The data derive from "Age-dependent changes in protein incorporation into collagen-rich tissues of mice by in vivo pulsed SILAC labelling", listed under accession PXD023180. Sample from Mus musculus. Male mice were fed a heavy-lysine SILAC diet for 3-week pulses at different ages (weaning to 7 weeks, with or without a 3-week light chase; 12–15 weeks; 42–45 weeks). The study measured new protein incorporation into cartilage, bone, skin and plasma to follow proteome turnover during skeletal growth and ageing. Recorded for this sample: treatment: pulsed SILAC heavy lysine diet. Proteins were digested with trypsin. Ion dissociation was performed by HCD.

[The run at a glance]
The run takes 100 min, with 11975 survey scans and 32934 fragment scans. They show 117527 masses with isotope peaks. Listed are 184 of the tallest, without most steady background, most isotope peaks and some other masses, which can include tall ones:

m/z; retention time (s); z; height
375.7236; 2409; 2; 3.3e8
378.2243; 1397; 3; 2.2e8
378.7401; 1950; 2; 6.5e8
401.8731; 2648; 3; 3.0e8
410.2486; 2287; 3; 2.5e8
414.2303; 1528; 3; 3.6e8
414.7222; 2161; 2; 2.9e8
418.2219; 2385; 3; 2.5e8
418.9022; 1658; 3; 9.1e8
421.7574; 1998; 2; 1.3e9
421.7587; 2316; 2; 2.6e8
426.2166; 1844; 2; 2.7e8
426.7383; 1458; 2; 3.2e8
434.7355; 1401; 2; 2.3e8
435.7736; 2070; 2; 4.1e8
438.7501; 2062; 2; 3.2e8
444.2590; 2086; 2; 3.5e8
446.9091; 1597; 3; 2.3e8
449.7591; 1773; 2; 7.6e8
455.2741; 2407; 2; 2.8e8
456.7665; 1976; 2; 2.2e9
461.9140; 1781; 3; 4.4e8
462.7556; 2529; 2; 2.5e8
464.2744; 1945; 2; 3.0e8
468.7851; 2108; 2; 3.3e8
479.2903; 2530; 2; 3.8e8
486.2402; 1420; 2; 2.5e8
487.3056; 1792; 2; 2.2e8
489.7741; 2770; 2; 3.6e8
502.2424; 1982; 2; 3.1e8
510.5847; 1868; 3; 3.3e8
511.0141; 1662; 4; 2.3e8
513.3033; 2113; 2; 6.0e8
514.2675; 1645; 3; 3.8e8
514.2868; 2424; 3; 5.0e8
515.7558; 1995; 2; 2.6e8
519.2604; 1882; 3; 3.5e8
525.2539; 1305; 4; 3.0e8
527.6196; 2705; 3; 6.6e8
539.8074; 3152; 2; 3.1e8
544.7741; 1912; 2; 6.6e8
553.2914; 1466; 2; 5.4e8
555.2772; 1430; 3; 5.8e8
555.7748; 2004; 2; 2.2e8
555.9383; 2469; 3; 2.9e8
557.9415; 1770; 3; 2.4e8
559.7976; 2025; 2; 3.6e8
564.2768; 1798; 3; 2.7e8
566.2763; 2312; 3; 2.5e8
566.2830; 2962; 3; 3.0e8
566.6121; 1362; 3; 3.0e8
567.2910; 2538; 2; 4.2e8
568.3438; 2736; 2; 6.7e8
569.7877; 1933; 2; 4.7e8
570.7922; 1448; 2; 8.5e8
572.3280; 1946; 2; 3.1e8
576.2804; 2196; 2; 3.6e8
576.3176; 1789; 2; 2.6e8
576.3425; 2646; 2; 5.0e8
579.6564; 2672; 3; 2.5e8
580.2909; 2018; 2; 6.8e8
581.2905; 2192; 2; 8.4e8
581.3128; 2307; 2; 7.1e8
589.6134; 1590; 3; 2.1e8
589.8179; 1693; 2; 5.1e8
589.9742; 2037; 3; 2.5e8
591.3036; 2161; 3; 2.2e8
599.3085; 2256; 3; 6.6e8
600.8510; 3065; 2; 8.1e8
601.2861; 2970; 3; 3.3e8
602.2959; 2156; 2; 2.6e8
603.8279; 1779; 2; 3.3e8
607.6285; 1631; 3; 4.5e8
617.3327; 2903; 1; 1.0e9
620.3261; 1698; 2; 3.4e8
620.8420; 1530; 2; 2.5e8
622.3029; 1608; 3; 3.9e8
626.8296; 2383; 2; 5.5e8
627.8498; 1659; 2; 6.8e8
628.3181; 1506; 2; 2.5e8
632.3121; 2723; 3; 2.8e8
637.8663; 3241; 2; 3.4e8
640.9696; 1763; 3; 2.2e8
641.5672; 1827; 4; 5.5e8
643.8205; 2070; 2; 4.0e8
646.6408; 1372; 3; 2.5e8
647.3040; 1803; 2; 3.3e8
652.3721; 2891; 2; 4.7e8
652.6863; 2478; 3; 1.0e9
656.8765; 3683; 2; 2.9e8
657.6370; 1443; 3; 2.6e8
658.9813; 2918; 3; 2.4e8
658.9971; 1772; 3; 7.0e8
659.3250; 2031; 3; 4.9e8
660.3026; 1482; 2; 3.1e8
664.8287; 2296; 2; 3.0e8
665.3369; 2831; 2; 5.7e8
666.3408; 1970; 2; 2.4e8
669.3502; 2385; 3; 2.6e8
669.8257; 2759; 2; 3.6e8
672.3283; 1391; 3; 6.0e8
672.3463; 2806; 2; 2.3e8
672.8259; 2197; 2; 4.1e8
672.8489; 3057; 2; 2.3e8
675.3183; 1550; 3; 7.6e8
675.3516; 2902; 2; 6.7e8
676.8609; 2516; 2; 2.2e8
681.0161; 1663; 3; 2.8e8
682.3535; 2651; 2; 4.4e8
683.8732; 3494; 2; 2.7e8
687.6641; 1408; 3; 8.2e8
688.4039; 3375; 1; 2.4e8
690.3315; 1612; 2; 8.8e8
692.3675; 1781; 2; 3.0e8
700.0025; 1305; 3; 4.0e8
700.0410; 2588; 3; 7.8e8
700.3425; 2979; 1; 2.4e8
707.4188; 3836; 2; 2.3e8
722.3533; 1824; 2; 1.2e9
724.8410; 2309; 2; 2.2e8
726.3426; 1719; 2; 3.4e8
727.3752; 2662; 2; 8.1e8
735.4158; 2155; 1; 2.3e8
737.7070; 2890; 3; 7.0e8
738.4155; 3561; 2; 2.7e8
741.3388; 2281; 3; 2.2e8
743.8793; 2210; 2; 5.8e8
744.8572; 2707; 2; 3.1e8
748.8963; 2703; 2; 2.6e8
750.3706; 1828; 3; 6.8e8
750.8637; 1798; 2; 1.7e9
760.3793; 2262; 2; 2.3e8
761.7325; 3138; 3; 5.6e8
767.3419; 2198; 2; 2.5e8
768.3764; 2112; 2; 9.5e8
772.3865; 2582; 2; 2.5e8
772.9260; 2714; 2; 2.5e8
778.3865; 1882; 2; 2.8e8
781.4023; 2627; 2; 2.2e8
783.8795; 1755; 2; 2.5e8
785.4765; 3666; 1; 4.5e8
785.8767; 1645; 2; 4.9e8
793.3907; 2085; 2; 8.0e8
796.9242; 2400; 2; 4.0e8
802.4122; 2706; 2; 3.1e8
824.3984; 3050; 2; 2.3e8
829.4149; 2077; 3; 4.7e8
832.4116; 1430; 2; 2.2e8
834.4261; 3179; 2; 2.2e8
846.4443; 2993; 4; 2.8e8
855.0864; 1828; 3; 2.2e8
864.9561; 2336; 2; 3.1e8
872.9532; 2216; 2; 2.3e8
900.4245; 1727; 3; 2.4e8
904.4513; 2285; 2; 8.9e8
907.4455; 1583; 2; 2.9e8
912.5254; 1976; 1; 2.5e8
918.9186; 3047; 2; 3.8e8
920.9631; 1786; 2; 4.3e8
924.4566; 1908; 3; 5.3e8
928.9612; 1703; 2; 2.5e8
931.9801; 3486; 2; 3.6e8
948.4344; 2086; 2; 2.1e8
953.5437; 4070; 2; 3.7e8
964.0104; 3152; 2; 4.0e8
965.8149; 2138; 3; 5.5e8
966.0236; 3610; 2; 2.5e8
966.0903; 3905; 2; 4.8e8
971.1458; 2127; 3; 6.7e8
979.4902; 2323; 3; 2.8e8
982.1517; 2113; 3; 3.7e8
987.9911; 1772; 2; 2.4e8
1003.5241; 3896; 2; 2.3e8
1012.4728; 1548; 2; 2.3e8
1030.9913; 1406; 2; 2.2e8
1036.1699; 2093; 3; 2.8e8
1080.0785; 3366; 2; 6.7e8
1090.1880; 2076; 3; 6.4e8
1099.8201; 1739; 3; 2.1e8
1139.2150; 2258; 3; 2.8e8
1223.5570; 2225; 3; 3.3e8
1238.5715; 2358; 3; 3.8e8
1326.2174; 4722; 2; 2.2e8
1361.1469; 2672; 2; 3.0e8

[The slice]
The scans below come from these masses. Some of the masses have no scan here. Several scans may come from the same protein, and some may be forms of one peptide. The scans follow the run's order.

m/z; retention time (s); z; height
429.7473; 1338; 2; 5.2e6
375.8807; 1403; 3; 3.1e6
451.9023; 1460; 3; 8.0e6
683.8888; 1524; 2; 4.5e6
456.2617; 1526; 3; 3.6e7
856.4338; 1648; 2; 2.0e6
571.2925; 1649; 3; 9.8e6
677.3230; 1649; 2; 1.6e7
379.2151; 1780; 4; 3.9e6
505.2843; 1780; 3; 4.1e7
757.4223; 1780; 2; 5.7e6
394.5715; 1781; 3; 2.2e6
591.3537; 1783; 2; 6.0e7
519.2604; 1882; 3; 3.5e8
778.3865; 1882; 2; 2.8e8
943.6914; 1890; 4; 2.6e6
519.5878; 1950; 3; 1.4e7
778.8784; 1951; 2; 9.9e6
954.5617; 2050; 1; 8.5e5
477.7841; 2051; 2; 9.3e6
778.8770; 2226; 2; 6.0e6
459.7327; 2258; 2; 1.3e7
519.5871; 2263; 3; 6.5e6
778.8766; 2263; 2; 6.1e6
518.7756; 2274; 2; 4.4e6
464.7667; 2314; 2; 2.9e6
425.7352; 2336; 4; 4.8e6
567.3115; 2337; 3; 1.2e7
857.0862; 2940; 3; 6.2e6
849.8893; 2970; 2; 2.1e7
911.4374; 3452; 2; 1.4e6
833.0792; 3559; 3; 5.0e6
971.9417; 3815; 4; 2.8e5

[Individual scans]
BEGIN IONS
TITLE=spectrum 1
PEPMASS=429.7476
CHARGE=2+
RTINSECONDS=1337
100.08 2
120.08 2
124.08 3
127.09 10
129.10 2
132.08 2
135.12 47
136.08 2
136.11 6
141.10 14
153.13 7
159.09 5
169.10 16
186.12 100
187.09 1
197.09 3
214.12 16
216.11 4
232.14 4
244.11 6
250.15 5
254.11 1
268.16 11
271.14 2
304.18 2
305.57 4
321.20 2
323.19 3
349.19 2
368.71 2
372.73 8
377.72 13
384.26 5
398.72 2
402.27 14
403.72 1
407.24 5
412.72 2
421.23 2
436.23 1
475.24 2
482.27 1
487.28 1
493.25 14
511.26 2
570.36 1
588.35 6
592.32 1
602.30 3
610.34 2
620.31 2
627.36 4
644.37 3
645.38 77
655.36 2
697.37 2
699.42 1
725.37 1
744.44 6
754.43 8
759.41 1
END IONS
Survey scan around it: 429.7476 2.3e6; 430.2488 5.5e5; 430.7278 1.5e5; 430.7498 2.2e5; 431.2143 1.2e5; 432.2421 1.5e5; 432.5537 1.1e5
Candidate: NVGWK(+6)DK(+6)
Confidence: high, 99%
Ions assigned:
153.13 y1 +K(+6)
268.16 y2 +D
402.27 y3 +K(+6)
588.35 y4 +W
645.38 y5 +G
323.19 y5^2+
744.44 y6 +V
372.73 y6^2+
214.12 b2 +NV
271.14 b3 +G
135.12 y1-18
136.11 y1-17
250.15 y2-18
384.26 y3-18
627.36 y5-18
197.09 b2-17
254.11 b3-17
186.12 a2
421.23 precursor-17^2+
216.11 internal GW-28
244.11 internal GW
321.20 internal WK(+6)
436.23 internal WK(+6)D
493.25 internal GWK(+6)D
159.09 immonium W

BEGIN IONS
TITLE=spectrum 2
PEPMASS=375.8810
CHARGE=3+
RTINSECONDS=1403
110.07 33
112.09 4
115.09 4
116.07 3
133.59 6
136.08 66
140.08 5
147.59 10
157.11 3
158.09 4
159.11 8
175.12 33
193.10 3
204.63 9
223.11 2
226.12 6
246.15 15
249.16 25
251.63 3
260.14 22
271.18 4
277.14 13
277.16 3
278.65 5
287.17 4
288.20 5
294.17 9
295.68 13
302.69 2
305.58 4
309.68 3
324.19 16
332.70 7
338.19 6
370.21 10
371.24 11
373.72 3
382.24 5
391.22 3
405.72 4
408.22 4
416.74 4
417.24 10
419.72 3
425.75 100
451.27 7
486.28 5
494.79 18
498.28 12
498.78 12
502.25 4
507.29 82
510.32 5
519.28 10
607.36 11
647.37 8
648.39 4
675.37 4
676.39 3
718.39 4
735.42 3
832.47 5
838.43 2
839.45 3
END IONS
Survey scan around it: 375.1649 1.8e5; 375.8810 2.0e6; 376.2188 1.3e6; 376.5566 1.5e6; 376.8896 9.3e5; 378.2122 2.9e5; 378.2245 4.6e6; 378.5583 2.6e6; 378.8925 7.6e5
Candidate: HRPQVGYIR
Confidence: high, 99%
Ions assigned:
175.12 y1 +R
288.20 y2 +I
451.27 y3 +Y
607.36 y5 +VG
735.42 y6 +Q
832.47 y7 +P
416.74 y7^2+
494.79 y8^2+ +R
294.17 b2 +HR
147.59 b2^2+
391.22 b3 +P
519.28 b4 +Q
260.14 b4^2+
309.68 b5^2+ +V
675.37 b6 +G
338.19 b6^2+
838.43 b7 +Y
419.72 b7^2+
157.11 y1-18
158.09 y1-17
271.18 y2-17
718.39 y6-17
408.22 y7-17^2+
486.28 y8-17^2+
277.14 b2-17
502.25 b4-17
251.63 b4-17^2+
647.37 a6
370.21 precursor-17^3+
226.12 internal PQ
249.16 internal YI-28
277.16 internal YI
110.07 immonium H
112.09 immonium R-17
136.08 immonium Y

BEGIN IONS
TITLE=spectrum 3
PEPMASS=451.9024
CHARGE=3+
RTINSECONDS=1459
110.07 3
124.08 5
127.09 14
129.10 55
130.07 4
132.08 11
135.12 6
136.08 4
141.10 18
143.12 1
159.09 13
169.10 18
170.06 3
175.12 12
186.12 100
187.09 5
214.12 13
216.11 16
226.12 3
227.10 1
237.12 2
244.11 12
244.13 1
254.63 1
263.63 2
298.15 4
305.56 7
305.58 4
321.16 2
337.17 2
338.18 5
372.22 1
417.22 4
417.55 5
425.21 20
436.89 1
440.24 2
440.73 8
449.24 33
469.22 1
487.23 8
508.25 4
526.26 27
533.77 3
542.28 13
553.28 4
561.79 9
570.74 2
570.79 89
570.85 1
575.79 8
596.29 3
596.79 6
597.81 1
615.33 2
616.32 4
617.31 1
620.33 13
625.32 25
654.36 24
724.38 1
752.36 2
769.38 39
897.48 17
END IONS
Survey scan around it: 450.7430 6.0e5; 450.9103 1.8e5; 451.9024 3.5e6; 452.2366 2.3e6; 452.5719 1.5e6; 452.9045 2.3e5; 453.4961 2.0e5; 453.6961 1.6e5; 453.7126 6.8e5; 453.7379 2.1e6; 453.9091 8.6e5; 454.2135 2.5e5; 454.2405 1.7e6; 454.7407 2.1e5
Against scan 1, the neutral mass is about 495.20 Da heavier. The peaks in common include that scan's b2. Shifted by that mass, divided by the ion's charge: scan 1's y3 to 897.48 (y7 here), y5^2+ to 570.79 (y9^2+ here), y6^2+ to 620.33 (y10^2+ here).
Candidate: NVGWKDKTSYR
Confidence: high, 99%
Ions assigned:
175.12 y1 +R
338.18 y2 +Y
425.21 y3 +S
526.26 y4 +T
263.63 y4^2+
654.36 y5 +K
769.38 y6 +D
897.48 y7 +K
449.24 y7^2+
542.28 y8^2+ +W
570.79 y9^2+ +G
620.33 y10^2+ +V
214.12 b2 +NV
321.16 y2-17
508.25 y4-18
254.63 y4-18^2+
752.36 y6-17
440.24 y7-18^2+
440.73 y7-17^2+
533.77 y8-17^2+
561.79 y9-18^2+
186.12 a2
216.11 internal GW-28
244.11 internal GW
244.13 internal KD
372.22 internal KDK
487.23 internal GWKD
136.08 immonium Y
159.09 immonium W

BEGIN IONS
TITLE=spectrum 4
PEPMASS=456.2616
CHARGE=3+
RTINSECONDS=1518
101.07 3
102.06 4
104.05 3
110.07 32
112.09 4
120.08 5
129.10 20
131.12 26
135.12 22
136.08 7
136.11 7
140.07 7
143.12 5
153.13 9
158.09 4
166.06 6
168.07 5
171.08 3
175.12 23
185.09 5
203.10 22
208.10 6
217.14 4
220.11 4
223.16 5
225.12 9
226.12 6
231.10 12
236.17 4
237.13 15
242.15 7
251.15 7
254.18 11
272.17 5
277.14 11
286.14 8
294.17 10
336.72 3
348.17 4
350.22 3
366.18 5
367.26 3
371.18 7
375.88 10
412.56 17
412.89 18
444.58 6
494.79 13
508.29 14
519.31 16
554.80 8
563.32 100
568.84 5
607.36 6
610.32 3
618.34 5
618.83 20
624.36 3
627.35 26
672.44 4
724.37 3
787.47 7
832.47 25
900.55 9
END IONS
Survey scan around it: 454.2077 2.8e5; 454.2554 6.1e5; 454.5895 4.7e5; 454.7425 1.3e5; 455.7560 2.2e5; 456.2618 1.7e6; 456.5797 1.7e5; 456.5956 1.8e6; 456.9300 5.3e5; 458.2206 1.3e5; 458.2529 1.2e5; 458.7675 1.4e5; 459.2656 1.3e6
Relative to scan 2, this peptide measures about 241.14 Da heavier. The peaks in common include that scan's y1, y5, y7 and y8^2+.
Candidate: LQHRPQVGYIR
Confidence: high, 99%
Ions assigned:
175.12 y1 +R
508.29 y4 +GYI
607.36 y5 +V
832.47 y7 +PQ
494.79 y8^2+ +R
563.32 y9^2+ +H
375.88 y9^3+
627.35 y10^2+ +Q
242.15 b2 +LQ
158.09 y1-17
554.80 y9-17^2+
618.83 y10-17^2+
225.12 b2-17
226.12 internal PQ
294.17 internal HR
101.07 immonium Q
110.07 immonium H
112.09 immonium R-17
136.08 immonium Y

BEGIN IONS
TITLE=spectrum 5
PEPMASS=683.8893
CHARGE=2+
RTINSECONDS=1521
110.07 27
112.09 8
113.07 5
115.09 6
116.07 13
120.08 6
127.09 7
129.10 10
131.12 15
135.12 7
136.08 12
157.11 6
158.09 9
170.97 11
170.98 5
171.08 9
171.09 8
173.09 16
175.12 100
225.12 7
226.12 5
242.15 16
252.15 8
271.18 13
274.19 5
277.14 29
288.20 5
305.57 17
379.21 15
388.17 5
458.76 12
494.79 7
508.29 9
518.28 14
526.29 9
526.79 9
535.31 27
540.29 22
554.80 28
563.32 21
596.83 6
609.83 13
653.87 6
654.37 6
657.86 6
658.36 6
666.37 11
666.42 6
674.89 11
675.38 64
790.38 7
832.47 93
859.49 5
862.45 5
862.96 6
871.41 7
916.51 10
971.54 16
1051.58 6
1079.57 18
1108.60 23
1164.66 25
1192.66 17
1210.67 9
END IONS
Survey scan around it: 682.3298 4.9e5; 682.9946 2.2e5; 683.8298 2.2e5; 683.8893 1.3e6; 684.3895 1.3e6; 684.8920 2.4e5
The same neutral mass as scan 4, in a different charge state and at about the same time. Shared peaks include scan 4's b2, y1, y4, y7, y8^2+ and y9^2+.
Candidate: LQHRPQVGYIR
Confidence: high, 99%
Ions assigned:
175.12 y1 +R
288.20 y2 +I
508.29 y4 +GY
832.47 y7 +PQV
494.79 y8^2+ +R
563.32 y9^2+ +H
242.15 b2 +LQ
379.21 b3 +H
535.31 b4 +R
859.49 b7 +PQV
916.51 b8 +G
458.76 b8^2+
1079.57 b9 +Y
540.29 b9^2+
1192.66 b10 +I
596.83 b10^2+
157.11 y1-18
158.09 y1-17
271.18 y2-17
971.54 y8-17
1108.60 y9-17
554.80 y9-17^2+
225.12 b2-17
518.28 b4-17
1051.58 a9
1164.66 a10
674.89 precursor-18^2+
675.38 precursor-17^2+
226.12 internal PQ
658.36 internal PQVGYI
110.07 immonium H
112.09 immonium R-17
136.08 immonium Y

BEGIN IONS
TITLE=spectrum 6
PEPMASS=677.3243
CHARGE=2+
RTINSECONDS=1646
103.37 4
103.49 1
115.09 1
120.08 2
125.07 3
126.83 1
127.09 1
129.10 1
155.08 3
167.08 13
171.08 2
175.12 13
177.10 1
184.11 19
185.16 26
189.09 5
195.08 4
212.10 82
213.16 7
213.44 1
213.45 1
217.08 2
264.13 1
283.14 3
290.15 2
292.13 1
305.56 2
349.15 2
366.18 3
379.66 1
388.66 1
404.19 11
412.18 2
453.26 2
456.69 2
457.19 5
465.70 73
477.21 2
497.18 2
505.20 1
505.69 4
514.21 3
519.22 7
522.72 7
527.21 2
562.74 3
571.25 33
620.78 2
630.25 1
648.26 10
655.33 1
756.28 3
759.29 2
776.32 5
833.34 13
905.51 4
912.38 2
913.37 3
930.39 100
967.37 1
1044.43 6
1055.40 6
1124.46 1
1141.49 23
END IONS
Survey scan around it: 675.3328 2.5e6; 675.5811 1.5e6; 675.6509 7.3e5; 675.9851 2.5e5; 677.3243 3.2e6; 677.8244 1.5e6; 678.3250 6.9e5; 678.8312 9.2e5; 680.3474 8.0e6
Candidate: LVPNPGQEDNDR
Confidence: high, 99%
Ions assigned:
175.12 y1 +R
290.15 y2 +D
404.19 y3 +N
519.22 y4 +D
648.26 y5 +E
776.32 y6 +Q
388.66 y6^2+
833.34 y7 +G
930.39 y8 +P
465.70 y8^2+
1044.43 y9 +N
522.72 y9^2+
1141.49 y10 +P
571.25 y10^2+
620.78 y11^2+ +V
213.16 b2 +LV
630.25 y5-18
759.29 y6-17
379.66 y6-18^2+
912.38 y8-18
913.37 y8-17
456.69 y8-18^2+
457.19 y8-17^2+
514.21 y9-17^2+
1124.46 y10-17
562.74 y10-17^2+
185.16 a2
127.09 internal PG-28
155.08 internal PG
184.11 internal PN-28
212.10 internal PN
283.14 internal PGQ
366.18 internal PNPG
412.18 internal PGQE
527.21 internal PGQED

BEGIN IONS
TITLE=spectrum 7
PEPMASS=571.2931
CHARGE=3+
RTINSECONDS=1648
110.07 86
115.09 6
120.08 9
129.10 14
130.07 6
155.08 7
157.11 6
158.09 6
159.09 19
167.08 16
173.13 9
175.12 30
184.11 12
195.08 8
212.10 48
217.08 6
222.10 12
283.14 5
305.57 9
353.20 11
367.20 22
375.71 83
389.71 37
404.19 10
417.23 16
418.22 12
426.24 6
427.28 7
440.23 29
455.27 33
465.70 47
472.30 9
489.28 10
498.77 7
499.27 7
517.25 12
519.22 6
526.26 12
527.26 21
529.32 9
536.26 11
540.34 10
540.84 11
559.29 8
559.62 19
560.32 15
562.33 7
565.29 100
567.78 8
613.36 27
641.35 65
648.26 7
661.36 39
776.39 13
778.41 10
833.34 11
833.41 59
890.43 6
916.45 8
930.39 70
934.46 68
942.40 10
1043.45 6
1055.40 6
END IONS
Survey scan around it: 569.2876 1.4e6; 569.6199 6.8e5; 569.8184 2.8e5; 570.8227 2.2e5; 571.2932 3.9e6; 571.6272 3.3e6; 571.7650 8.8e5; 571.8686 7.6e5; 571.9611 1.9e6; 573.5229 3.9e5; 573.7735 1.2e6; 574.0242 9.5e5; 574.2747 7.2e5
Candidate: RNALWHTGDTASQVR
Confidence: high, 99%
Ions assigned:
175.12 y1 +R
489.28 y4 +SQV
560.32 y5 +A
661.36 y6 +T
776.39 y7 +D
833.41 y8 +G
934.46 y9 +T
536.26 y10^2+ +H
455.27 b4
641.35 b5 +W
778.41 b6 +H
389.71 b6^2+
440.23 b7^2+ +T
526.26 b9^2+ +GD
157.11 y1-18
158.09 y1-17
916.45 y9-18
527.26 y10-18^2+
517.25 b9-18^2+
567.78 b10-18^2+
427.28 a4
613.36 a5
565.29 precursor-18^3+
217.08 internal DT
110.07 immonium H
159.09 immonium W

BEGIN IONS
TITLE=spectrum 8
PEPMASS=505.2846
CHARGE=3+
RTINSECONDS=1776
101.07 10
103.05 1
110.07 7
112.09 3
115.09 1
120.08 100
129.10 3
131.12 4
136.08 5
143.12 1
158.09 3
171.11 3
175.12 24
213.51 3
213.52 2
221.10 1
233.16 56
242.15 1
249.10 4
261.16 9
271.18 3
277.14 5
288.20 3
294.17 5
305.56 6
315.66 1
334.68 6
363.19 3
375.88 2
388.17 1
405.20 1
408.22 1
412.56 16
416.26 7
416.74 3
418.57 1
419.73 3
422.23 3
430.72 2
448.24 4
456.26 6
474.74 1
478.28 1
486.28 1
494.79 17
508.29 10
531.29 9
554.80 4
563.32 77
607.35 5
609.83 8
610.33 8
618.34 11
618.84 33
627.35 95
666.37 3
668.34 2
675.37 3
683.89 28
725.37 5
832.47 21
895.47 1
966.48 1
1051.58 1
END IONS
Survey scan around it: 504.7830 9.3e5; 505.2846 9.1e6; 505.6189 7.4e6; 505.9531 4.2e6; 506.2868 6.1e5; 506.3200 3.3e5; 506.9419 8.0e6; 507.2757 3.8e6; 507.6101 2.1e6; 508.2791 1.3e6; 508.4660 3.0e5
Compared with scan 5, the neutral mass is about 147.07 Da heavier. Shared peaks include that scan's y1, y2, y4, y7, y8^2+ and y9^2+.
Candidate: FLQHRPQVGYIR
Confidence: high, 99%
Ions assigned:
175.12 y1 +R
288.20 y2 +I
508.29 y4 +GY
607.35 y5 +V
832.47 y7 +PQ
416.74 y7^2+
494.79 y8^2+ +R
563.32 y9^2+ +H
375.88 y9^3+
627.35 y10^2+ +Q
418.57 y10^3+
683.89 y11^2+ +L
456.26 y11^3+
261.16 b2 +FL
158.09 y1-17
271.18 y2-17
408.22 y7-17^2+
486.28 y8-17^2+
554.80 y9-17^2+
618.84 y10-17^2+
675.37 y11-17^2+
233.16 a2
242.15 internal LQ
294.17 internal HR
422.23 internal QHR
101.07 immonium Q
110.07 immonium H
112.09 immonium R-17
120.08 immonium F
136.08 immonium Y

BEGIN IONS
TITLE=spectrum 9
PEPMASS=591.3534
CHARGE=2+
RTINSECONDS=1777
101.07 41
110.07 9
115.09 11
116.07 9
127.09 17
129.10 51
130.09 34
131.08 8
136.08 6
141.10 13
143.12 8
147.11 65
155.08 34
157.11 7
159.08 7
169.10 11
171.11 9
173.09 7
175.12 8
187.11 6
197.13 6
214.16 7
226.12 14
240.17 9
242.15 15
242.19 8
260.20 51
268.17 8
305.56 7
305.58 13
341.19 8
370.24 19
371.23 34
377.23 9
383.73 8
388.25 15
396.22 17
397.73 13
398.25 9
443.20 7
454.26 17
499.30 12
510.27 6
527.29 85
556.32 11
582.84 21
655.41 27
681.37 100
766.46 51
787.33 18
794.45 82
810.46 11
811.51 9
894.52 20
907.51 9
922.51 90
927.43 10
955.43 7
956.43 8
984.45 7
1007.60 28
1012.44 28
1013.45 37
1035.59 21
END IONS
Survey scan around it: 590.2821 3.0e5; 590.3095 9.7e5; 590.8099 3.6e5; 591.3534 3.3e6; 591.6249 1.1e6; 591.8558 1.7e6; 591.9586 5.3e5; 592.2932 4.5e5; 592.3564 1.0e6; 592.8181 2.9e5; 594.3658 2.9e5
Candidate: RAVAEPGIQLK
Confidence: high, 99%
Ions assigned:
147.11 y1 +K
260.20 y2 +L
388.25 y3 +Q
655.41 y6 +PGI
398.25 b4
527.29 b5 +E
681.37 b7 +PG
341.19 b7^2+
794.45 b8 +I
397.73 b8^2+
922.51 b9 +Q
1035.59 b10 +L
129.10 y1-18
130.09 y1-17
242.19 y2-18
370.24 y3-18
371.23 y3-17
510.27 b5-17
499.30 a5
766.46 a8
894.52 a9
1007.60 a10
582.84 precursor-17^2+
127.09 internal PG-28
143.12 internal AV-28
155.08 internal PG
171.11 internal AV
214.16 internal IQ-28
242.15 internal IQ
268.17 internal PGI
396.22 internal PGIQ
101.07 immonium Q

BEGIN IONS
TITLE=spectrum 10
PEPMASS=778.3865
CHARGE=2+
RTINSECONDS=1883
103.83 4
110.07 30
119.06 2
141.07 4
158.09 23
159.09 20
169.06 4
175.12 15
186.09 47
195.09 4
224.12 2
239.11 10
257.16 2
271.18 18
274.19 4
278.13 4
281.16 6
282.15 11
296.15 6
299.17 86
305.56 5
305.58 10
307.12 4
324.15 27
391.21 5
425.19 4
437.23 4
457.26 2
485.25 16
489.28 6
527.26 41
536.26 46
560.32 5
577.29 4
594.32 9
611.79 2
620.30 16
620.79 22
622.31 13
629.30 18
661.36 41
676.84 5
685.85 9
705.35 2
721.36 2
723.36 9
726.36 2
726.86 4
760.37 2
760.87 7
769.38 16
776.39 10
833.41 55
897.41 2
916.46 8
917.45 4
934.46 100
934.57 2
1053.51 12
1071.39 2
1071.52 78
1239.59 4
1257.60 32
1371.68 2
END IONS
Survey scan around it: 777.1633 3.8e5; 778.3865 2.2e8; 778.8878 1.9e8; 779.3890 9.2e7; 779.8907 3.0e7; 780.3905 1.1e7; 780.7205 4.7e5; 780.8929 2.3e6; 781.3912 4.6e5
Against scan 7, the neutral mass is about 156.10 Da lighter. Shared peaks include that scan's y1, y4, y5, y6, y7, y8, y9 and y10^2+. Shifted by that mass: that scan's b4 to 299.17 (b3 here), b5 to 485.25 (b4 here), b6 to 622.31 (b5 here).
Candidate: NALWHTGDTASQVR
Confidence: high, 99%
Ions assigned:
175.12 y1 +R
274.19 y2 +V
489.28 y4 +SQ
560.32 y5 +A
661.36 y6 +T
776.39 y7 +D
833.41 y8 +G
934.46 y9 +T
1071.52 y10 +H
536.26 y10^2+
1257.60 y11 +W
629.30 y11^2+
685.85 y12^2+ +L
721.36 y13^2+ +A
186.09 b2 +NA
299.17 b3 +L
485.25 b4 +W
622.31 b5 +H
723.36 b6 +T
257.16 y2-17
916.46 y9-18
1053.51 y10-18
527.26 y10-18^2+
1239.59 y11-18
620.30 y11-18^2+
620.79 y11-17^2+
676.84 y12-18^2+
169.06 b2-17
281.16 b3-18
282.15 b3-17
705.35 b6-18
158.09 a2
271.18 a3
457.26 a4
594.32 a5
769.38 precursor-18^2+
239.11 internal HT
296.15 internal WH-28
324.15 internal WH
425.19 internal WHT
437.23 internal LWH
110.07 immonium H
159.09 immonium W

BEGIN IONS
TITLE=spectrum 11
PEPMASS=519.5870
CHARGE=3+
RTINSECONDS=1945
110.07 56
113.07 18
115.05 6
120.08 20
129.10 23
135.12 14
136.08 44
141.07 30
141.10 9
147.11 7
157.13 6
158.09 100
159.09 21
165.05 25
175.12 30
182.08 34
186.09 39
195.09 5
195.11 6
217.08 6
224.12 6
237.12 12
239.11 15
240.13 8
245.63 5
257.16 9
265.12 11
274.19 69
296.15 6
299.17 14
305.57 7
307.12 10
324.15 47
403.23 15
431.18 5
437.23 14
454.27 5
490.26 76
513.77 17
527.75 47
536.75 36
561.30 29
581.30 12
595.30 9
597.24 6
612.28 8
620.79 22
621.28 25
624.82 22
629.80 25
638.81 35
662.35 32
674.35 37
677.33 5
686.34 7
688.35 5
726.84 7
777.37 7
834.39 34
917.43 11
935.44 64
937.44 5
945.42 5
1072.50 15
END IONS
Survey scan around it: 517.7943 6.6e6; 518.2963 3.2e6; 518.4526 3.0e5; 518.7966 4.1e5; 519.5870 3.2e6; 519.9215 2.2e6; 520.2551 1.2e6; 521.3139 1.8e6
Against scan 10, the neutral mass is about 0.98 Da heavier. The peaks in common include that scan's b2, b3, y1 and y2. Shifted by that mass: scan 10's y4 to 490.26, y5 to 561.30, y6 to 662.35, y7 to 777.37, y8 to 834.39.
Candidate: NALWHTGDTASQ(deam)VR
Confidence: high, 99%
Ions assigned:
175.12 y1 +R
274.19 y2 +V
403.23 y3 +Q(deam)
490.26 y4 +S
245.63 y4^2+
561.30 y5 +A
662.35 y6 +T
777.37 y7 +D
834.39 y8 +G
935.44 y9 +T
1072.50 y10 +H
536.75 y10^2+
686.34 y12^2+ +LW
186.09 b2 +NA
299.17 b3 +L
257.16 y2-17
237.12 y4-17^2+
917.43 y9-18
527.75 y10-18^2+
620.79 y11-18^2+
621.28 y11-17^2+
677.33 y12-18^2+
158.09 a2
217.08 internal DT
239.11 internal HT
296.15 internal WH-28
324.15 internal WH
437.23 internal LWH
110.07 immonium H
159.09 immonium W

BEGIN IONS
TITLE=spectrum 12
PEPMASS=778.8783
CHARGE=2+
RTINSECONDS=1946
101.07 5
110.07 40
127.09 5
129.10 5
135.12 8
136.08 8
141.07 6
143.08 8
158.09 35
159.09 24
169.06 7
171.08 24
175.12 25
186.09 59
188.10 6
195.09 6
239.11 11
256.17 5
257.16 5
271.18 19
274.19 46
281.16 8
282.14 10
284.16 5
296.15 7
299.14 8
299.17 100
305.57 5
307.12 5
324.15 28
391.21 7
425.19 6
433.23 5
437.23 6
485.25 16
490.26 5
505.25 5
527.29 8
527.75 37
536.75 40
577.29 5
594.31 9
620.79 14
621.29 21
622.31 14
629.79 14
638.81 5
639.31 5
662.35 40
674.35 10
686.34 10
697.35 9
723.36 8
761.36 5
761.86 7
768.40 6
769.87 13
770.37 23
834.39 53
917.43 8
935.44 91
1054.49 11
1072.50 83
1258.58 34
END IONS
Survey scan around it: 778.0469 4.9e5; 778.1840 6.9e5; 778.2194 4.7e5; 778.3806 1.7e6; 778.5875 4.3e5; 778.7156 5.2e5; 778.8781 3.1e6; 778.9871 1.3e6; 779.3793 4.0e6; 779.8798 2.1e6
The same neutral mass as scan 11, in a different charge state and at about the same time. The peaks in common include that scan's y2, y4, y6, y8, y9, y10, y10^2+ and y12^2+.
Candidate: NALWHTGDTASQ(deam)VR
Confidence: high, 98%
Ions assigned:
175.12 y1 +R
274.19 y2 +V
490.26 y4 +SQ(deam)
662.35 y6 +TA
834.39 y8 +GD
935.44 y9 +T
1072.50 y10 +H
536.75 y10^2+
1258.58 y11 +W
629.79 y11^2+
686.34 y12^2+ +L
186.09 b2 +NA
299.17 b3 +L
485.25 b4 +W
622.31 b5 +H
723.36 b6 +T
257.16 y2-17
917.43 y9-18
1054.49 y10-18
527.75 y10-18^2+
620.79 y11-18^2+
169.06 b2-17
281.16 b3-18
282.14 b3-17
158.09 a2
271.18 a3
594.31 a5
769.87 precursor-18^2+
239.11 internal HT
296.15 internal WH-28
324.15 internal WH
425.19 internal WHT
437.23 internal LWH
110.07 immonium H
159.09 immonium W
770.37 precursor-18^2+ M+1

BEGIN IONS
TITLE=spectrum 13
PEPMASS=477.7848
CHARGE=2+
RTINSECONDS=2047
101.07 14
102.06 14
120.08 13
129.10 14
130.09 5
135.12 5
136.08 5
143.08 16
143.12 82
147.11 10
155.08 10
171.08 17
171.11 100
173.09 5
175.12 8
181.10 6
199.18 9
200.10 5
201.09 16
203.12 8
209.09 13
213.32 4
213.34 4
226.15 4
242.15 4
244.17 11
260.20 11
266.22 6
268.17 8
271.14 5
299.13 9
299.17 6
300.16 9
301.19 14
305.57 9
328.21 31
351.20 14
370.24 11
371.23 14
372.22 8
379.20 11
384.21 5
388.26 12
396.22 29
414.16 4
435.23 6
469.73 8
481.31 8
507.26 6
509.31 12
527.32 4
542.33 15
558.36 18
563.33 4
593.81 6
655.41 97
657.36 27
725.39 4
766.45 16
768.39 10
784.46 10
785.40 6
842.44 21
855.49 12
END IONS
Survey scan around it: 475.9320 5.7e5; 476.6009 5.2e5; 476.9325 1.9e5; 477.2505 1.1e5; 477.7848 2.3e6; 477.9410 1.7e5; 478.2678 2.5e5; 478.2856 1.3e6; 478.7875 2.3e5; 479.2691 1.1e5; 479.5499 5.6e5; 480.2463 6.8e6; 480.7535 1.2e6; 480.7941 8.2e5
Relative to scan 9, this peptide measures about 227.14 Da lighter. The peaks in common include scan 9's y1, y2, y3 and y6. Moved by the same mass: that scan's b4 to 171.11 (b2 here), b5 to 300.16 (b3 here).
Candidate: VAEPGIQLK
Confidence: high, 99%
Ions assigned:
147.11 y1 +K
260.20 y2 +L
388.26 y3 +Q
558.36 y5 +GI
655.41 y6 +P
328.21 y6^2+
784.46 y7 +E
855.49 y8 +A
171.11 b2 +VA
300.16 b3 +E
129.10 y1-18
130.09 y1-17
370.24 y3-18
371.23 y3-17
766.45 y7-18
379.20 b4-18
143.12 a2
155.08 internal PG
173.09 internal AE-28
201.09 internal AE
242.15 internal IQ
268.17 internal PGI
299.17 internal GIQ
396.22 internal PGIQ
509.31 internal PGIQL
101.07 immonium Q
102.06 immonium E

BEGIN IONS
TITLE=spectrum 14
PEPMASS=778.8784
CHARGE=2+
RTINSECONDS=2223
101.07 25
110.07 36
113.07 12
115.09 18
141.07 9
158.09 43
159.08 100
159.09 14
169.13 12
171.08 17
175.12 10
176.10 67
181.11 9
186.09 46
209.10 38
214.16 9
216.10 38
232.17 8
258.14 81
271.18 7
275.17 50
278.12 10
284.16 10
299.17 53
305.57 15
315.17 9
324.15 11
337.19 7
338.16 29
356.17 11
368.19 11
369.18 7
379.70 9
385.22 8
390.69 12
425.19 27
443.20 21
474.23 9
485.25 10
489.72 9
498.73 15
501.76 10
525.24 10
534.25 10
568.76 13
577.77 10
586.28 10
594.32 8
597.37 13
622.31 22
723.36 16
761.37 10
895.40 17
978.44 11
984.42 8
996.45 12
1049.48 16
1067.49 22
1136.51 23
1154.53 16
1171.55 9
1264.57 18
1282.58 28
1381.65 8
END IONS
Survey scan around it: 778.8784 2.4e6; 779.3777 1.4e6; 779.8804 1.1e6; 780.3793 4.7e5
Same precursor as scan 12, but 5 min later. A modification may sit on another residue here, which would move the fragments between the two sites. Recurring here: that scan's b2, b3, b4, b5 and b6.
Candidate: NALWHTGDTASQVR(cit)
Confidence: fairly high, 90%
Ions assigned:
176.10 y1 +R(cit)
275.17 y2 +V
186.09 b2 +NA
299.17 b3 +L
485.25 b4 +W
622.31 b5 +H
723.36 b6 +T
390.69 b7^2+ +G
895.40 b8 +D
996.45 b9 +T
498.73 b9^2+
1067.49 b10 +A
534.25 b10^2+
1154.53 b11 +S
577.77 b11^2+
1282.58 b12 +Q
1381.65 b13 +V
159.08 y1-17
258.14 y2-17
385.22 y3-18
978.44 b9-18
489.72 b9-18^2+
1049.48 b10-18
525.24 b10-18^2+
1136.51 b11-18
568.76 b11-18^2+
1264.57 b12-18
158.09 a2
271.18 a3
594.32 a5
216.10 internal SQ
315.17 internal SQV
324.15 internal WH
425.19 internal WHT
101.07 immonium Q
110.07 immonium H
159.09 immonium W

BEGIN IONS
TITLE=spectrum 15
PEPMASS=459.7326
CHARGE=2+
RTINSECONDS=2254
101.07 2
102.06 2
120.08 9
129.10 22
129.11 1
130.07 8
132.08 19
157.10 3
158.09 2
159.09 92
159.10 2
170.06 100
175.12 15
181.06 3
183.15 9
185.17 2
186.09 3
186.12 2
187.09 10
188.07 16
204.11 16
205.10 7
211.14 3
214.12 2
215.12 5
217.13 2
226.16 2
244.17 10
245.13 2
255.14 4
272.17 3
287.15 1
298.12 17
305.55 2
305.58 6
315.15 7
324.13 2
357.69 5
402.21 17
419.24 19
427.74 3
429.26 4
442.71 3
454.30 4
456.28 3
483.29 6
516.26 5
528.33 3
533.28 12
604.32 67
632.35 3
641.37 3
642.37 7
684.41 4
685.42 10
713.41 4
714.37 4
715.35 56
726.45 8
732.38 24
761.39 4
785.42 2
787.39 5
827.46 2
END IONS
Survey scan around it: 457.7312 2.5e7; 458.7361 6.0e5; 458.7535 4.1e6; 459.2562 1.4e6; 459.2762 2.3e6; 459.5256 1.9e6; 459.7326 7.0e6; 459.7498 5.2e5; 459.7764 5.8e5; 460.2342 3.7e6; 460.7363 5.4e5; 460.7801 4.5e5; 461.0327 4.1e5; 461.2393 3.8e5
Candidate: WQANPFR
Confidence: high, 99%
Ions assigned:
175.12 y1 +R
419.24 y3 +PF
533.28 y4 +N
604.32 y5 +A
732.38 y6 +Q
315.15 b2 +WQ
158.09 y1-17
402.21 y3-17
516.26 y4-17
715.35 y6-17
298.12 b2-17
287.15 a2
186.09 internal AN
217.13 internal PF-28
245.13 internal PF
101.07 immonium Q
120.08 immonium F
159.09 immonium W

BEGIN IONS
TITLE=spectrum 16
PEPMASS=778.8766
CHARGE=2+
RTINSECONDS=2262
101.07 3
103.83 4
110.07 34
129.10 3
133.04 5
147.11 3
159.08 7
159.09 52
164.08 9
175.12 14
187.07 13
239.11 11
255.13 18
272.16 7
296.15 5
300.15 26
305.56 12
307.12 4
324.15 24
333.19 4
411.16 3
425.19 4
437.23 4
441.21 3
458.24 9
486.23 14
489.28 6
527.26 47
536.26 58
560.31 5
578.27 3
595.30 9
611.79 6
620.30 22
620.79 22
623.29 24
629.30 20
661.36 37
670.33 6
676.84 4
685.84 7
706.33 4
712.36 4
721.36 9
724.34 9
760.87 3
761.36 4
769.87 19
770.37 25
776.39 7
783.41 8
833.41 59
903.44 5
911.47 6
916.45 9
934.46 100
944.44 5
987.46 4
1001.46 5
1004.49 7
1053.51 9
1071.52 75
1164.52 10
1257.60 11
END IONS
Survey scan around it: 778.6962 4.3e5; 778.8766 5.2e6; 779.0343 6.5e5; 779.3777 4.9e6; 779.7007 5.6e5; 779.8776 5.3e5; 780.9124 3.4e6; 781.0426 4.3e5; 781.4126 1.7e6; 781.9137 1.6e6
Against scan 10, this peptide measures about 0.98 Da heavier. Recurring here: that scan's y8, y9, y10, y10^2+, y11, y11^2+, y12^2+ and y13^2+. Moved by the same mass: that scan's b2 to 187.07, b3 to 300.15, b4 to 486.23, b5 to 623.29, b6 to 724.34.
Candidate: N(deam)ALWHTGDTASQVR
Confidence: high, 99%
Ions assigned:
175.12 y1 +R
489.28 y4 +SQV
560.31 y5 +A
661.36 y6 +T
776.39 y7 +D
833.41 y8 +G
934.46 y9 +T
1071.52 y10 +H
536.26 y10^2+
1257.60 y11 +W
629.30 y11^2+
685.84 y12^2+ +L
721.36 y13^2+ +A
187.07 b2 +N(deam)A
300.15 b3 +L
486.23 b4 +W
623.29 b5 +H
724.34 b6 +T
916.45 y9-18
1053.51 y10-18
527.26 y10-18^2+
620.30 y11-18^2+
620.79 y11-17^2+
676.84 y12-18^2+
712.36 y13-18^2+
706.33 b6-18
159.08 a2
272.16 a3
458.24 a4
595.30 a5
769.87 precursor-18^2+
239.11 internal HT
296.15 internal WH-28
324.15 internal WH
411.16 internal HTGD
425.19 internal WHT
437.23 internal LWH
101.07 immonium Q
110.07 immonium H
159.09 immonium W
770.37 precursor-18^2+ M+1

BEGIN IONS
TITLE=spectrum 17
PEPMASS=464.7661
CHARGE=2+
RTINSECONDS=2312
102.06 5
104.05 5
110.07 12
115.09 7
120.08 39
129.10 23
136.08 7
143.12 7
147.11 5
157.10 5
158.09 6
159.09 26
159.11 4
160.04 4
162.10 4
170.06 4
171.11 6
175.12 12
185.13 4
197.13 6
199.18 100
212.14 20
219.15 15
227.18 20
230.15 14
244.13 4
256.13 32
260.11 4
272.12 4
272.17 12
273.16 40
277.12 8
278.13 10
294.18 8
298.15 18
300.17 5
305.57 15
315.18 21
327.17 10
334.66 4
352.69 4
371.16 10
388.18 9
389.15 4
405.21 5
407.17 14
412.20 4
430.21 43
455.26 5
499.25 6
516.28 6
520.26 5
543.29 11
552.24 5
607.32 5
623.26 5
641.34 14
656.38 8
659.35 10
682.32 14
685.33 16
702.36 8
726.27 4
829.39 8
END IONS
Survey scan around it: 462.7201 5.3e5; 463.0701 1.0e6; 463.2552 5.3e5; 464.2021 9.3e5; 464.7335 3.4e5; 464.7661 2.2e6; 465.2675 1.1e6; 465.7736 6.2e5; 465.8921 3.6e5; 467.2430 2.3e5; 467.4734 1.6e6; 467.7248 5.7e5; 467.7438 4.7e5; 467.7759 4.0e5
Candidate: no confident match

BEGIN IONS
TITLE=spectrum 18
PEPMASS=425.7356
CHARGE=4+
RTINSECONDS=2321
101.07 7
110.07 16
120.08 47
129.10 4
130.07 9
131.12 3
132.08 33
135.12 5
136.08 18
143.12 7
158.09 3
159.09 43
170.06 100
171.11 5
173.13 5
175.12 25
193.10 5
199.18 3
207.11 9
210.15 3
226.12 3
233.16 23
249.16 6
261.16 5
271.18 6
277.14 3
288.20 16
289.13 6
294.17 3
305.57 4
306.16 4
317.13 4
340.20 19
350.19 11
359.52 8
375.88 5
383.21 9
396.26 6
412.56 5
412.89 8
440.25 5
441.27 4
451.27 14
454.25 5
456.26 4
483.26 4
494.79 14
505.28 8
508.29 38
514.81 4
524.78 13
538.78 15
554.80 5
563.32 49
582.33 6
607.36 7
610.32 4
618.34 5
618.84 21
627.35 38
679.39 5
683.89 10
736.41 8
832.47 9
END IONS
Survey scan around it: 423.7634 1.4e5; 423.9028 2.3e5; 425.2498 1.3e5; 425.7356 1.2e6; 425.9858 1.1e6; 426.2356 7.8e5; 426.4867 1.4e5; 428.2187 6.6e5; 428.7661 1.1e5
Compared with scan 8, the neutral mass is about 186.08 Da heavier. Recurring here: scan 8's y5, y7, y8^2+, y9^2+, y9^3+, y10^2+, y11^2+ and y11^3+.
Candidate: WFLQHRPQVGYIR
Confidence: high, 99%
Ions assigned:
175.12 y1 +R
288.20 y2 +I
451.27 y3 +Y
508.29 y4 +G
607.36 y5 +V
832.47 y7 +PQ
494.79 y8^2+ +R
563.32 y9^2+ +H
375.88 y9^3+
627.35 y10^2+ +Q
683.89 y11^2+ +L
456.26 y11^3+
505.28 y12^3+ +F
483.26 b7^2+
158.09 y1-17
271.18 y2-17
554.80 y9-17^2+
618.84 y10-17^2+
538.78 b8-17^2+
306.16 a2
226.12 internal PQ
233.16 internal FL-28
261.16 internal FL
294.17 internal HR
101.07 immonium Q
110.07 immonium H
120.08 immonium F
136.08 immonium Y
159.09 immonium W

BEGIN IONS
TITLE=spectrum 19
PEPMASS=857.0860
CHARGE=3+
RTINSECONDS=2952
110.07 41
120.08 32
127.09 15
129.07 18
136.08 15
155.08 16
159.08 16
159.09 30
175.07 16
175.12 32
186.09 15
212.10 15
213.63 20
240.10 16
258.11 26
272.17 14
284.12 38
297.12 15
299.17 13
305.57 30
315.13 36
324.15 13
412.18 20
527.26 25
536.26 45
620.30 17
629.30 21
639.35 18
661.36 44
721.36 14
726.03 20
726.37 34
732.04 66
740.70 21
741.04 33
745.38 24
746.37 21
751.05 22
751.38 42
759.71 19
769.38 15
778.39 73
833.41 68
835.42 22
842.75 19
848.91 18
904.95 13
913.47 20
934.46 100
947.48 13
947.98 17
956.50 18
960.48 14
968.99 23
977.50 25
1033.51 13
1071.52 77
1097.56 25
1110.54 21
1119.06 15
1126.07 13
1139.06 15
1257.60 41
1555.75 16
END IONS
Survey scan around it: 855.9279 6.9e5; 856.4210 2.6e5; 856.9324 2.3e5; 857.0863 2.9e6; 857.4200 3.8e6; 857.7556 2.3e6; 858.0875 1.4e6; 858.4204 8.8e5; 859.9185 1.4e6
Relative to scan 16, the neutral mass is about 1012.50 Da heavier. The peaks in common include that scan's y6, y8, y9, y10, y10^2+, y11, y11^2+ and y13^2+.
Candidate: SSTGPGEQLR(cit)NALWHTGDTASQVR
Confidence: fairly high, 90%
Ions assigned:
175.12 y1 +R
661.36 y6
833.41 y8 +GD
934.46 y9 +T
1071.52 y10 +H
536.26 y10^2+
1257.60 y11 +W
629.30 y11^2+
721.36 y13^2+ +AL
1555.75 y14 +N
778.39 y14^2+
913.47 y16^2+ +LR(cit)
977.50 y17^2+ +Q
1119.06 y20^2+ +PGE
175.07 b2 +SS
527.26 y10-18^2+
620.30 y11-18^2+
769.38 y14-18^2+
904.95 y16-17^2+
968.99 y17-17^2+
1033.51 y18-17^2+
1139.06 y21-17^2+
258.11 b3-18
315.13 b4-18
412.18 b5-18
127.09 internal GP-28
155.08 internal GP
159.08 internal TG
186.09 internal NA
212.10 internal GPG
284.12 internal PGE
299.17 internal NAL
324.15 internal WH
110.07 immonium H
159.09 immonium W

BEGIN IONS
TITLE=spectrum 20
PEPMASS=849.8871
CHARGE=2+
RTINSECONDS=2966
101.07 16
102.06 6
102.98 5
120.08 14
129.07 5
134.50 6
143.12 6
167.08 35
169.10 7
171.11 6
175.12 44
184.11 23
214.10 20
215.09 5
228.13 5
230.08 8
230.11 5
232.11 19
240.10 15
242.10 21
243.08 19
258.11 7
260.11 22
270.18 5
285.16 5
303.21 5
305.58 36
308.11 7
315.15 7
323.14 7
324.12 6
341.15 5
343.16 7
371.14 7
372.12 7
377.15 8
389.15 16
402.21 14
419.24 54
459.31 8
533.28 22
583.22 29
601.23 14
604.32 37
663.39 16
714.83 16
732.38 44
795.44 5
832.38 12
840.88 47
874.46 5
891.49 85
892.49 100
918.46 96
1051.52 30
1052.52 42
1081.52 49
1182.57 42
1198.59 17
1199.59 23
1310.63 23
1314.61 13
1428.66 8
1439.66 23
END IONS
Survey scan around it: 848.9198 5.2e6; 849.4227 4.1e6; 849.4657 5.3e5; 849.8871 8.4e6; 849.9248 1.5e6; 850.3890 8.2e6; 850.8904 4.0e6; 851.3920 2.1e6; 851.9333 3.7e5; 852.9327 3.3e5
Against scan 15, this peptide measures about 780.31 Da heavier. Shared peaks include that scan's y1, y3, y4, y5 and y6.
Candidate: QMEQTYWQANPFR
Confidence: high, 99%
Ions assigned:
175.12 y1 +R
419.24 y3 +PF
533.28 y4 +N
604.32 y5 +A
732.38 y6 +Q
918.46 y7 +W
1081.52 y8 +Y
1182.57 y9 +T
1310.63 y10 +Q
1439.66 y11 +E
260.11 b2 +QM
389.15 b3 +E
402.21 y3-17
242.10 b2-18
243.08 b2-17
371.14 b3-18
372.12 b3-17
601.23 b5-17
101.07 a1
232.11 a2
840.88 precursor-18^2+
230.11 internal QT
240.10 internal EQ-18
258.11 internal EQ
315.15 internal WQ
102.06 immonium E
120.08 immonium F

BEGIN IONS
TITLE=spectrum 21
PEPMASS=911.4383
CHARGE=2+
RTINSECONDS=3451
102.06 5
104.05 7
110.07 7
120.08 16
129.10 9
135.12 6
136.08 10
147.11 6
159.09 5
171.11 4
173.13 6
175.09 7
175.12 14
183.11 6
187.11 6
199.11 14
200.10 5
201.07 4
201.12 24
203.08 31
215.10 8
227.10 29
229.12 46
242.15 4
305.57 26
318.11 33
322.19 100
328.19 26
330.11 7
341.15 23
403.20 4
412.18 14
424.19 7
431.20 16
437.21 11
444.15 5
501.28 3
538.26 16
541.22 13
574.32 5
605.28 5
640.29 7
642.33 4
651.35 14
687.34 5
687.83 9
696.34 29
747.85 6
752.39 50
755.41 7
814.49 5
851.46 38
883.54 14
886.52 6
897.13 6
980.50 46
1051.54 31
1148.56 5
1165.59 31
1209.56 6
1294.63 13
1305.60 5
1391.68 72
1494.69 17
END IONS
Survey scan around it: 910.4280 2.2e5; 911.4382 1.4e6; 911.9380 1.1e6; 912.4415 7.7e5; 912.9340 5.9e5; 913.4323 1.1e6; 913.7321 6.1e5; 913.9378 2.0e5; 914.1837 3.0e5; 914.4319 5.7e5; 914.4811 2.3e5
Candidate: IDVCPENAEVTLTDFR
Confidence: high, 99%
Ions assigned:
175.12 y1 +R
322.19 y2 +F
437.21 y3 +D
538.26 y4 +T
651.35 y5 +L
752.39 y6 +T
851.46 y7 +V
980.50 y8 +E
1051.54 y9 +A
1165.59 y10 +N
1294.63 y11 +E
1391.68 y12 +P
696.34 y12^2+
1494.69 y13 +C
747.85 y13^2+
229.12 b2 +ID
328.19 b3 +V
431.20 b4 +C
1148.56 y10-17
687.34 y12-18^2+
687.83 y12-17^2+
201.12 a2
403.20 a4
175.09 internal VC-28
187.11 internal DV-28
199.11 internal PE-28
201.07 internal CP
203.08 internal VC
215.10 internal DV
227.10 internal PE
318.11 internal DVC
330.11 internal CPE
341.15 internal PEN
412.18 internal PENA
444.15 internal CPEN
541.22 internal PENAE
640.29 internal PENAEV
102.06 immonium E
120.08 immonium F

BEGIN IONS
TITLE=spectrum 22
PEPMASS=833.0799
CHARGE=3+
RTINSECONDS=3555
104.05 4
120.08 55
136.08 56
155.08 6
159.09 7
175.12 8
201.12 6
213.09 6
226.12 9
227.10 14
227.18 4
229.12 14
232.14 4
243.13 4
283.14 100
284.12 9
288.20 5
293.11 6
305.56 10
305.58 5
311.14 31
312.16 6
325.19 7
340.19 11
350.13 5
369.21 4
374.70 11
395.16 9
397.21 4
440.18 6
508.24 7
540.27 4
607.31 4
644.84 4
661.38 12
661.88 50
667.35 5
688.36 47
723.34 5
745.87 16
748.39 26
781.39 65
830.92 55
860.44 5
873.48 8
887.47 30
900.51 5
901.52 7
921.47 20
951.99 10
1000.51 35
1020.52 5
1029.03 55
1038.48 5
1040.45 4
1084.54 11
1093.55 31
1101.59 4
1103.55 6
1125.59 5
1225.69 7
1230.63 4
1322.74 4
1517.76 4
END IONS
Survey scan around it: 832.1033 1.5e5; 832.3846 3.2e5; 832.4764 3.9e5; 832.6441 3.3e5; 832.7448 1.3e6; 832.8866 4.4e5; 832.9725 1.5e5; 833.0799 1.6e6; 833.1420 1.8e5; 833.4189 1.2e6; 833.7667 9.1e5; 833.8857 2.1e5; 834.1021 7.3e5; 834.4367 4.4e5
Candidate: FYEGPELVADSNVVLDTAMRGGR selected as M+1
Confidence: high, 99%
Ions assigned:
175.12 y1 +R
232.14 y2 +G
748.39 y7
374.70 y7^2+
644.84 y12^2+
688.36 y13^2+ +S
745.87 y14^2+ +D
781.39 y15^2+ +A
830.92 y16^2+ +V
887.47 y17^2+ +L
951.99 y18^2+ +E
1000.51 y19^2+ +P
1029.03 y20^2+ +G
1093.55 y21^2+ +E
311.14 b2 +FY
440.18 b3 +E
1020.52 y20-17^2+
1084.54 y21-18^2+
283.14 a2
155.08 internal GP
201.12 internal LD-28
227.10 internal PE
229.12 internal LD
243.13 internal EL
284.12 internal EGP
293.11 internal YE
340.19 internal PEL
350.13 internal YEG
397.21 internal GPEL
104.05 immonium M
120.08 immonium F
136.08 immonium Y

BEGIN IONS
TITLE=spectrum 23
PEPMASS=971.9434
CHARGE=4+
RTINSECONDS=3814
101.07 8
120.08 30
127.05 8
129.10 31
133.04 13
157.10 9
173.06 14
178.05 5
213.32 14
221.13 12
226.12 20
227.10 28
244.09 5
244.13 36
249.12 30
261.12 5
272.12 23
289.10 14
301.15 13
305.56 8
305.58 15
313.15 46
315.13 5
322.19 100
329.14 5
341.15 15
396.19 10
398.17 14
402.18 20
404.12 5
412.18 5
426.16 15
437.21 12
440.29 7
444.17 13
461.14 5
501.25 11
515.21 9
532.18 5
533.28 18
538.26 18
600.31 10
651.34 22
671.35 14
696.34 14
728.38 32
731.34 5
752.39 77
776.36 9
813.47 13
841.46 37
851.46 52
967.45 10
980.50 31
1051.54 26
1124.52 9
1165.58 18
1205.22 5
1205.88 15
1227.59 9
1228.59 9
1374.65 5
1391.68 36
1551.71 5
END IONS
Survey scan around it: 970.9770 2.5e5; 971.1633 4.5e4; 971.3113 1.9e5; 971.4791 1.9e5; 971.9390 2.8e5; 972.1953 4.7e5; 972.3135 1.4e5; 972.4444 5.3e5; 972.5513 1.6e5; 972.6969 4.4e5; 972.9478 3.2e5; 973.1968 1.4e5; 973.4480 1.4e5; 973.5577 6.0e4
Against scan 21, this peptide measures about 2062.88 Da heavier. Recurring here: scan 21's y5, y6, y7, y8, y9, y10, y12 and y12^2+.
Candidate: DGVGDAC(cam)QGDFDADKVIDKIDVC(cam)PENAEVTLTDFR
Confidence: fairly high, 90%
Ions assigned:
322.19 y2 +FR
437.21 y3 +D
538.26 y4 +T
651.34 y5 +L
752.39 y6 +T
851.46 y7 +V
980.50 y8 +E
1051.54 y9 +A
1165.58 y10 +N
1391.68 y12 +PE
696.34 y12^2+
1551.71 y13 +C(cam)
776.36 y13^2+
1205.22 y32^3+
173.06 b2 +DG
272.12 b3 +V
329.14 b4 +G
444.17 b5 +D
515.21 b6 +A
261.12 y4-17^2+
1374.65 y12-17
426.16 b5-18
244.13 a3
301.15 a4
967.45 precursor-18^4+
129.10 internal GV-28
157.10 internal GV
227.10 internal PE
244.09 internal EN
289.10 internal C(cam)Q
315.13 internal ENA
341.15 internal PEN
404.12 internal GDAC(cam)
412.18 internal PENA
461.14 internal C(cam)QGD
101.07 immonium Q
120.08 immonium F
133.04 immonium C(cam)

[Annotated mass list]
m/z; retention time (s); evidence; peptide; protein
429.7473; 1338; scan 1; NVGWK(+6)DK(+6); Comp (or a close relative)
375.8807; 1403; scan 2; HRPQVGYIR; Comp (or a close relative)
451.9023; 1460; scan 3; NVGWKDKTSYR; Comp
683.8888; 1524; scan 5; LQHRPQVGYIR; Comp (or a close relative)
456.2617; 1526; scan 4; LQHRPQVGYIR; Comp (or a close relative)
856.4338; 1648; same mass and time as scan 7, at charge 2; RNALWHTGDTASQVR; Comp
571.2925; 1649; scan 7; RNALWHTGDTASQVR; Comp
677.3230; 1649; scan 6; LVPNPGQEDNDR; Comp
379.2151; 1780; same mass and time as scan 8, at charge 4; FLQHRPQVGYIR; Comp (or a close relative)
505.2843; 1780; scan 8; FLQHRPQVGYIR; Comp (or a close relative)
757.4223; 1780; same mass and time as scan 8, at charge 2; FLQHRPQVGYIR; Comp (or a close relative)
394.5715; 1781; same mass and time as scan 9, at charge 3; RAVAEPGIQLK; Comp (or a close relative)
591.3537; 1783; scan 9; RAVAEPGIQLK; Comp (or a close relative)
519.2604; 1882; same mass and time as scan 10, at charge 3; NALWHTGDTASQVR; Comp
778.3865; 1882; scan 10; NALWHTGDTASQVR; Comp
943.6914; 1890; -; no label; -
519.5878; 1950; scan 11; NALWHTGDTASQ(deam)VR; Comp
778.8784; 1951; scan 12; NALWHTGDTASQ(deam)VR; Comp
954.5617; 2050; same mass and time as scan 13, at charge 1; VAEPGIQLK; Comp (or a close relative)
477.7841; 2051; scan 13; VAEPGIQLK; Comp (or a close relative)
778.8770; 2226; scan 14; NALWHTGDTASQVR(cit); Comp
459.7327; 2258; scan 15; WQANPFR; Comp
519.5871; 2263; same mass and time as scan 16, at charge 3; N(deam)ALWHTGDTASQVR; Comp
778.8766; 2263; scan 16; N(deam)ALWHTGDTASQVR; Comp
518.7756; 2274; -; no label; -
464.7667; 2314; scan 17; no label; -
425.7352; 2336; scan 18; WFLQHRPQVGYIR; Comp (or a close relative)
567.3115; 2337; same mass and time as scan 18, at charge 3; WFLQHRPQVGYIR; Comp (or a close relative)
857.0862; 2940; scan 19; SSTGPGEQLR(cit)NALWHTGDTASQVR; Comp
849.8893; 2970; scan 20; QMEQTYWQANPFR; Comp
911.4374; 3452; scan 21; IDVCPENAEVTLTDFR; Comp
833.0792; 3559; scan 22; FYEGPELVADSNVVLDTAMRGGR selected as M+1; Comp
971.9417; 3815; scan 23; DGVGDAC(cam)QGDFDADKVIDKIDVC(cam)PENAEVTLTDFR; Comp

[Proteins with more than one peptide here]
- Scans 1, 2, 3, 4, 5, 6, 7, 8, 9, 10, 11, 12, 13, 14, 15, 16, 18, 19, 20, 21, 22 and 23: 17 peptides of Cartilage oligomeric matrix protein (Comp, Q9R0G6). These scans cover residues 484-530, 614-636, 640-663, 671-694 and 697-719 of its 755 residues. 7 of the peptides could also come from a close relative.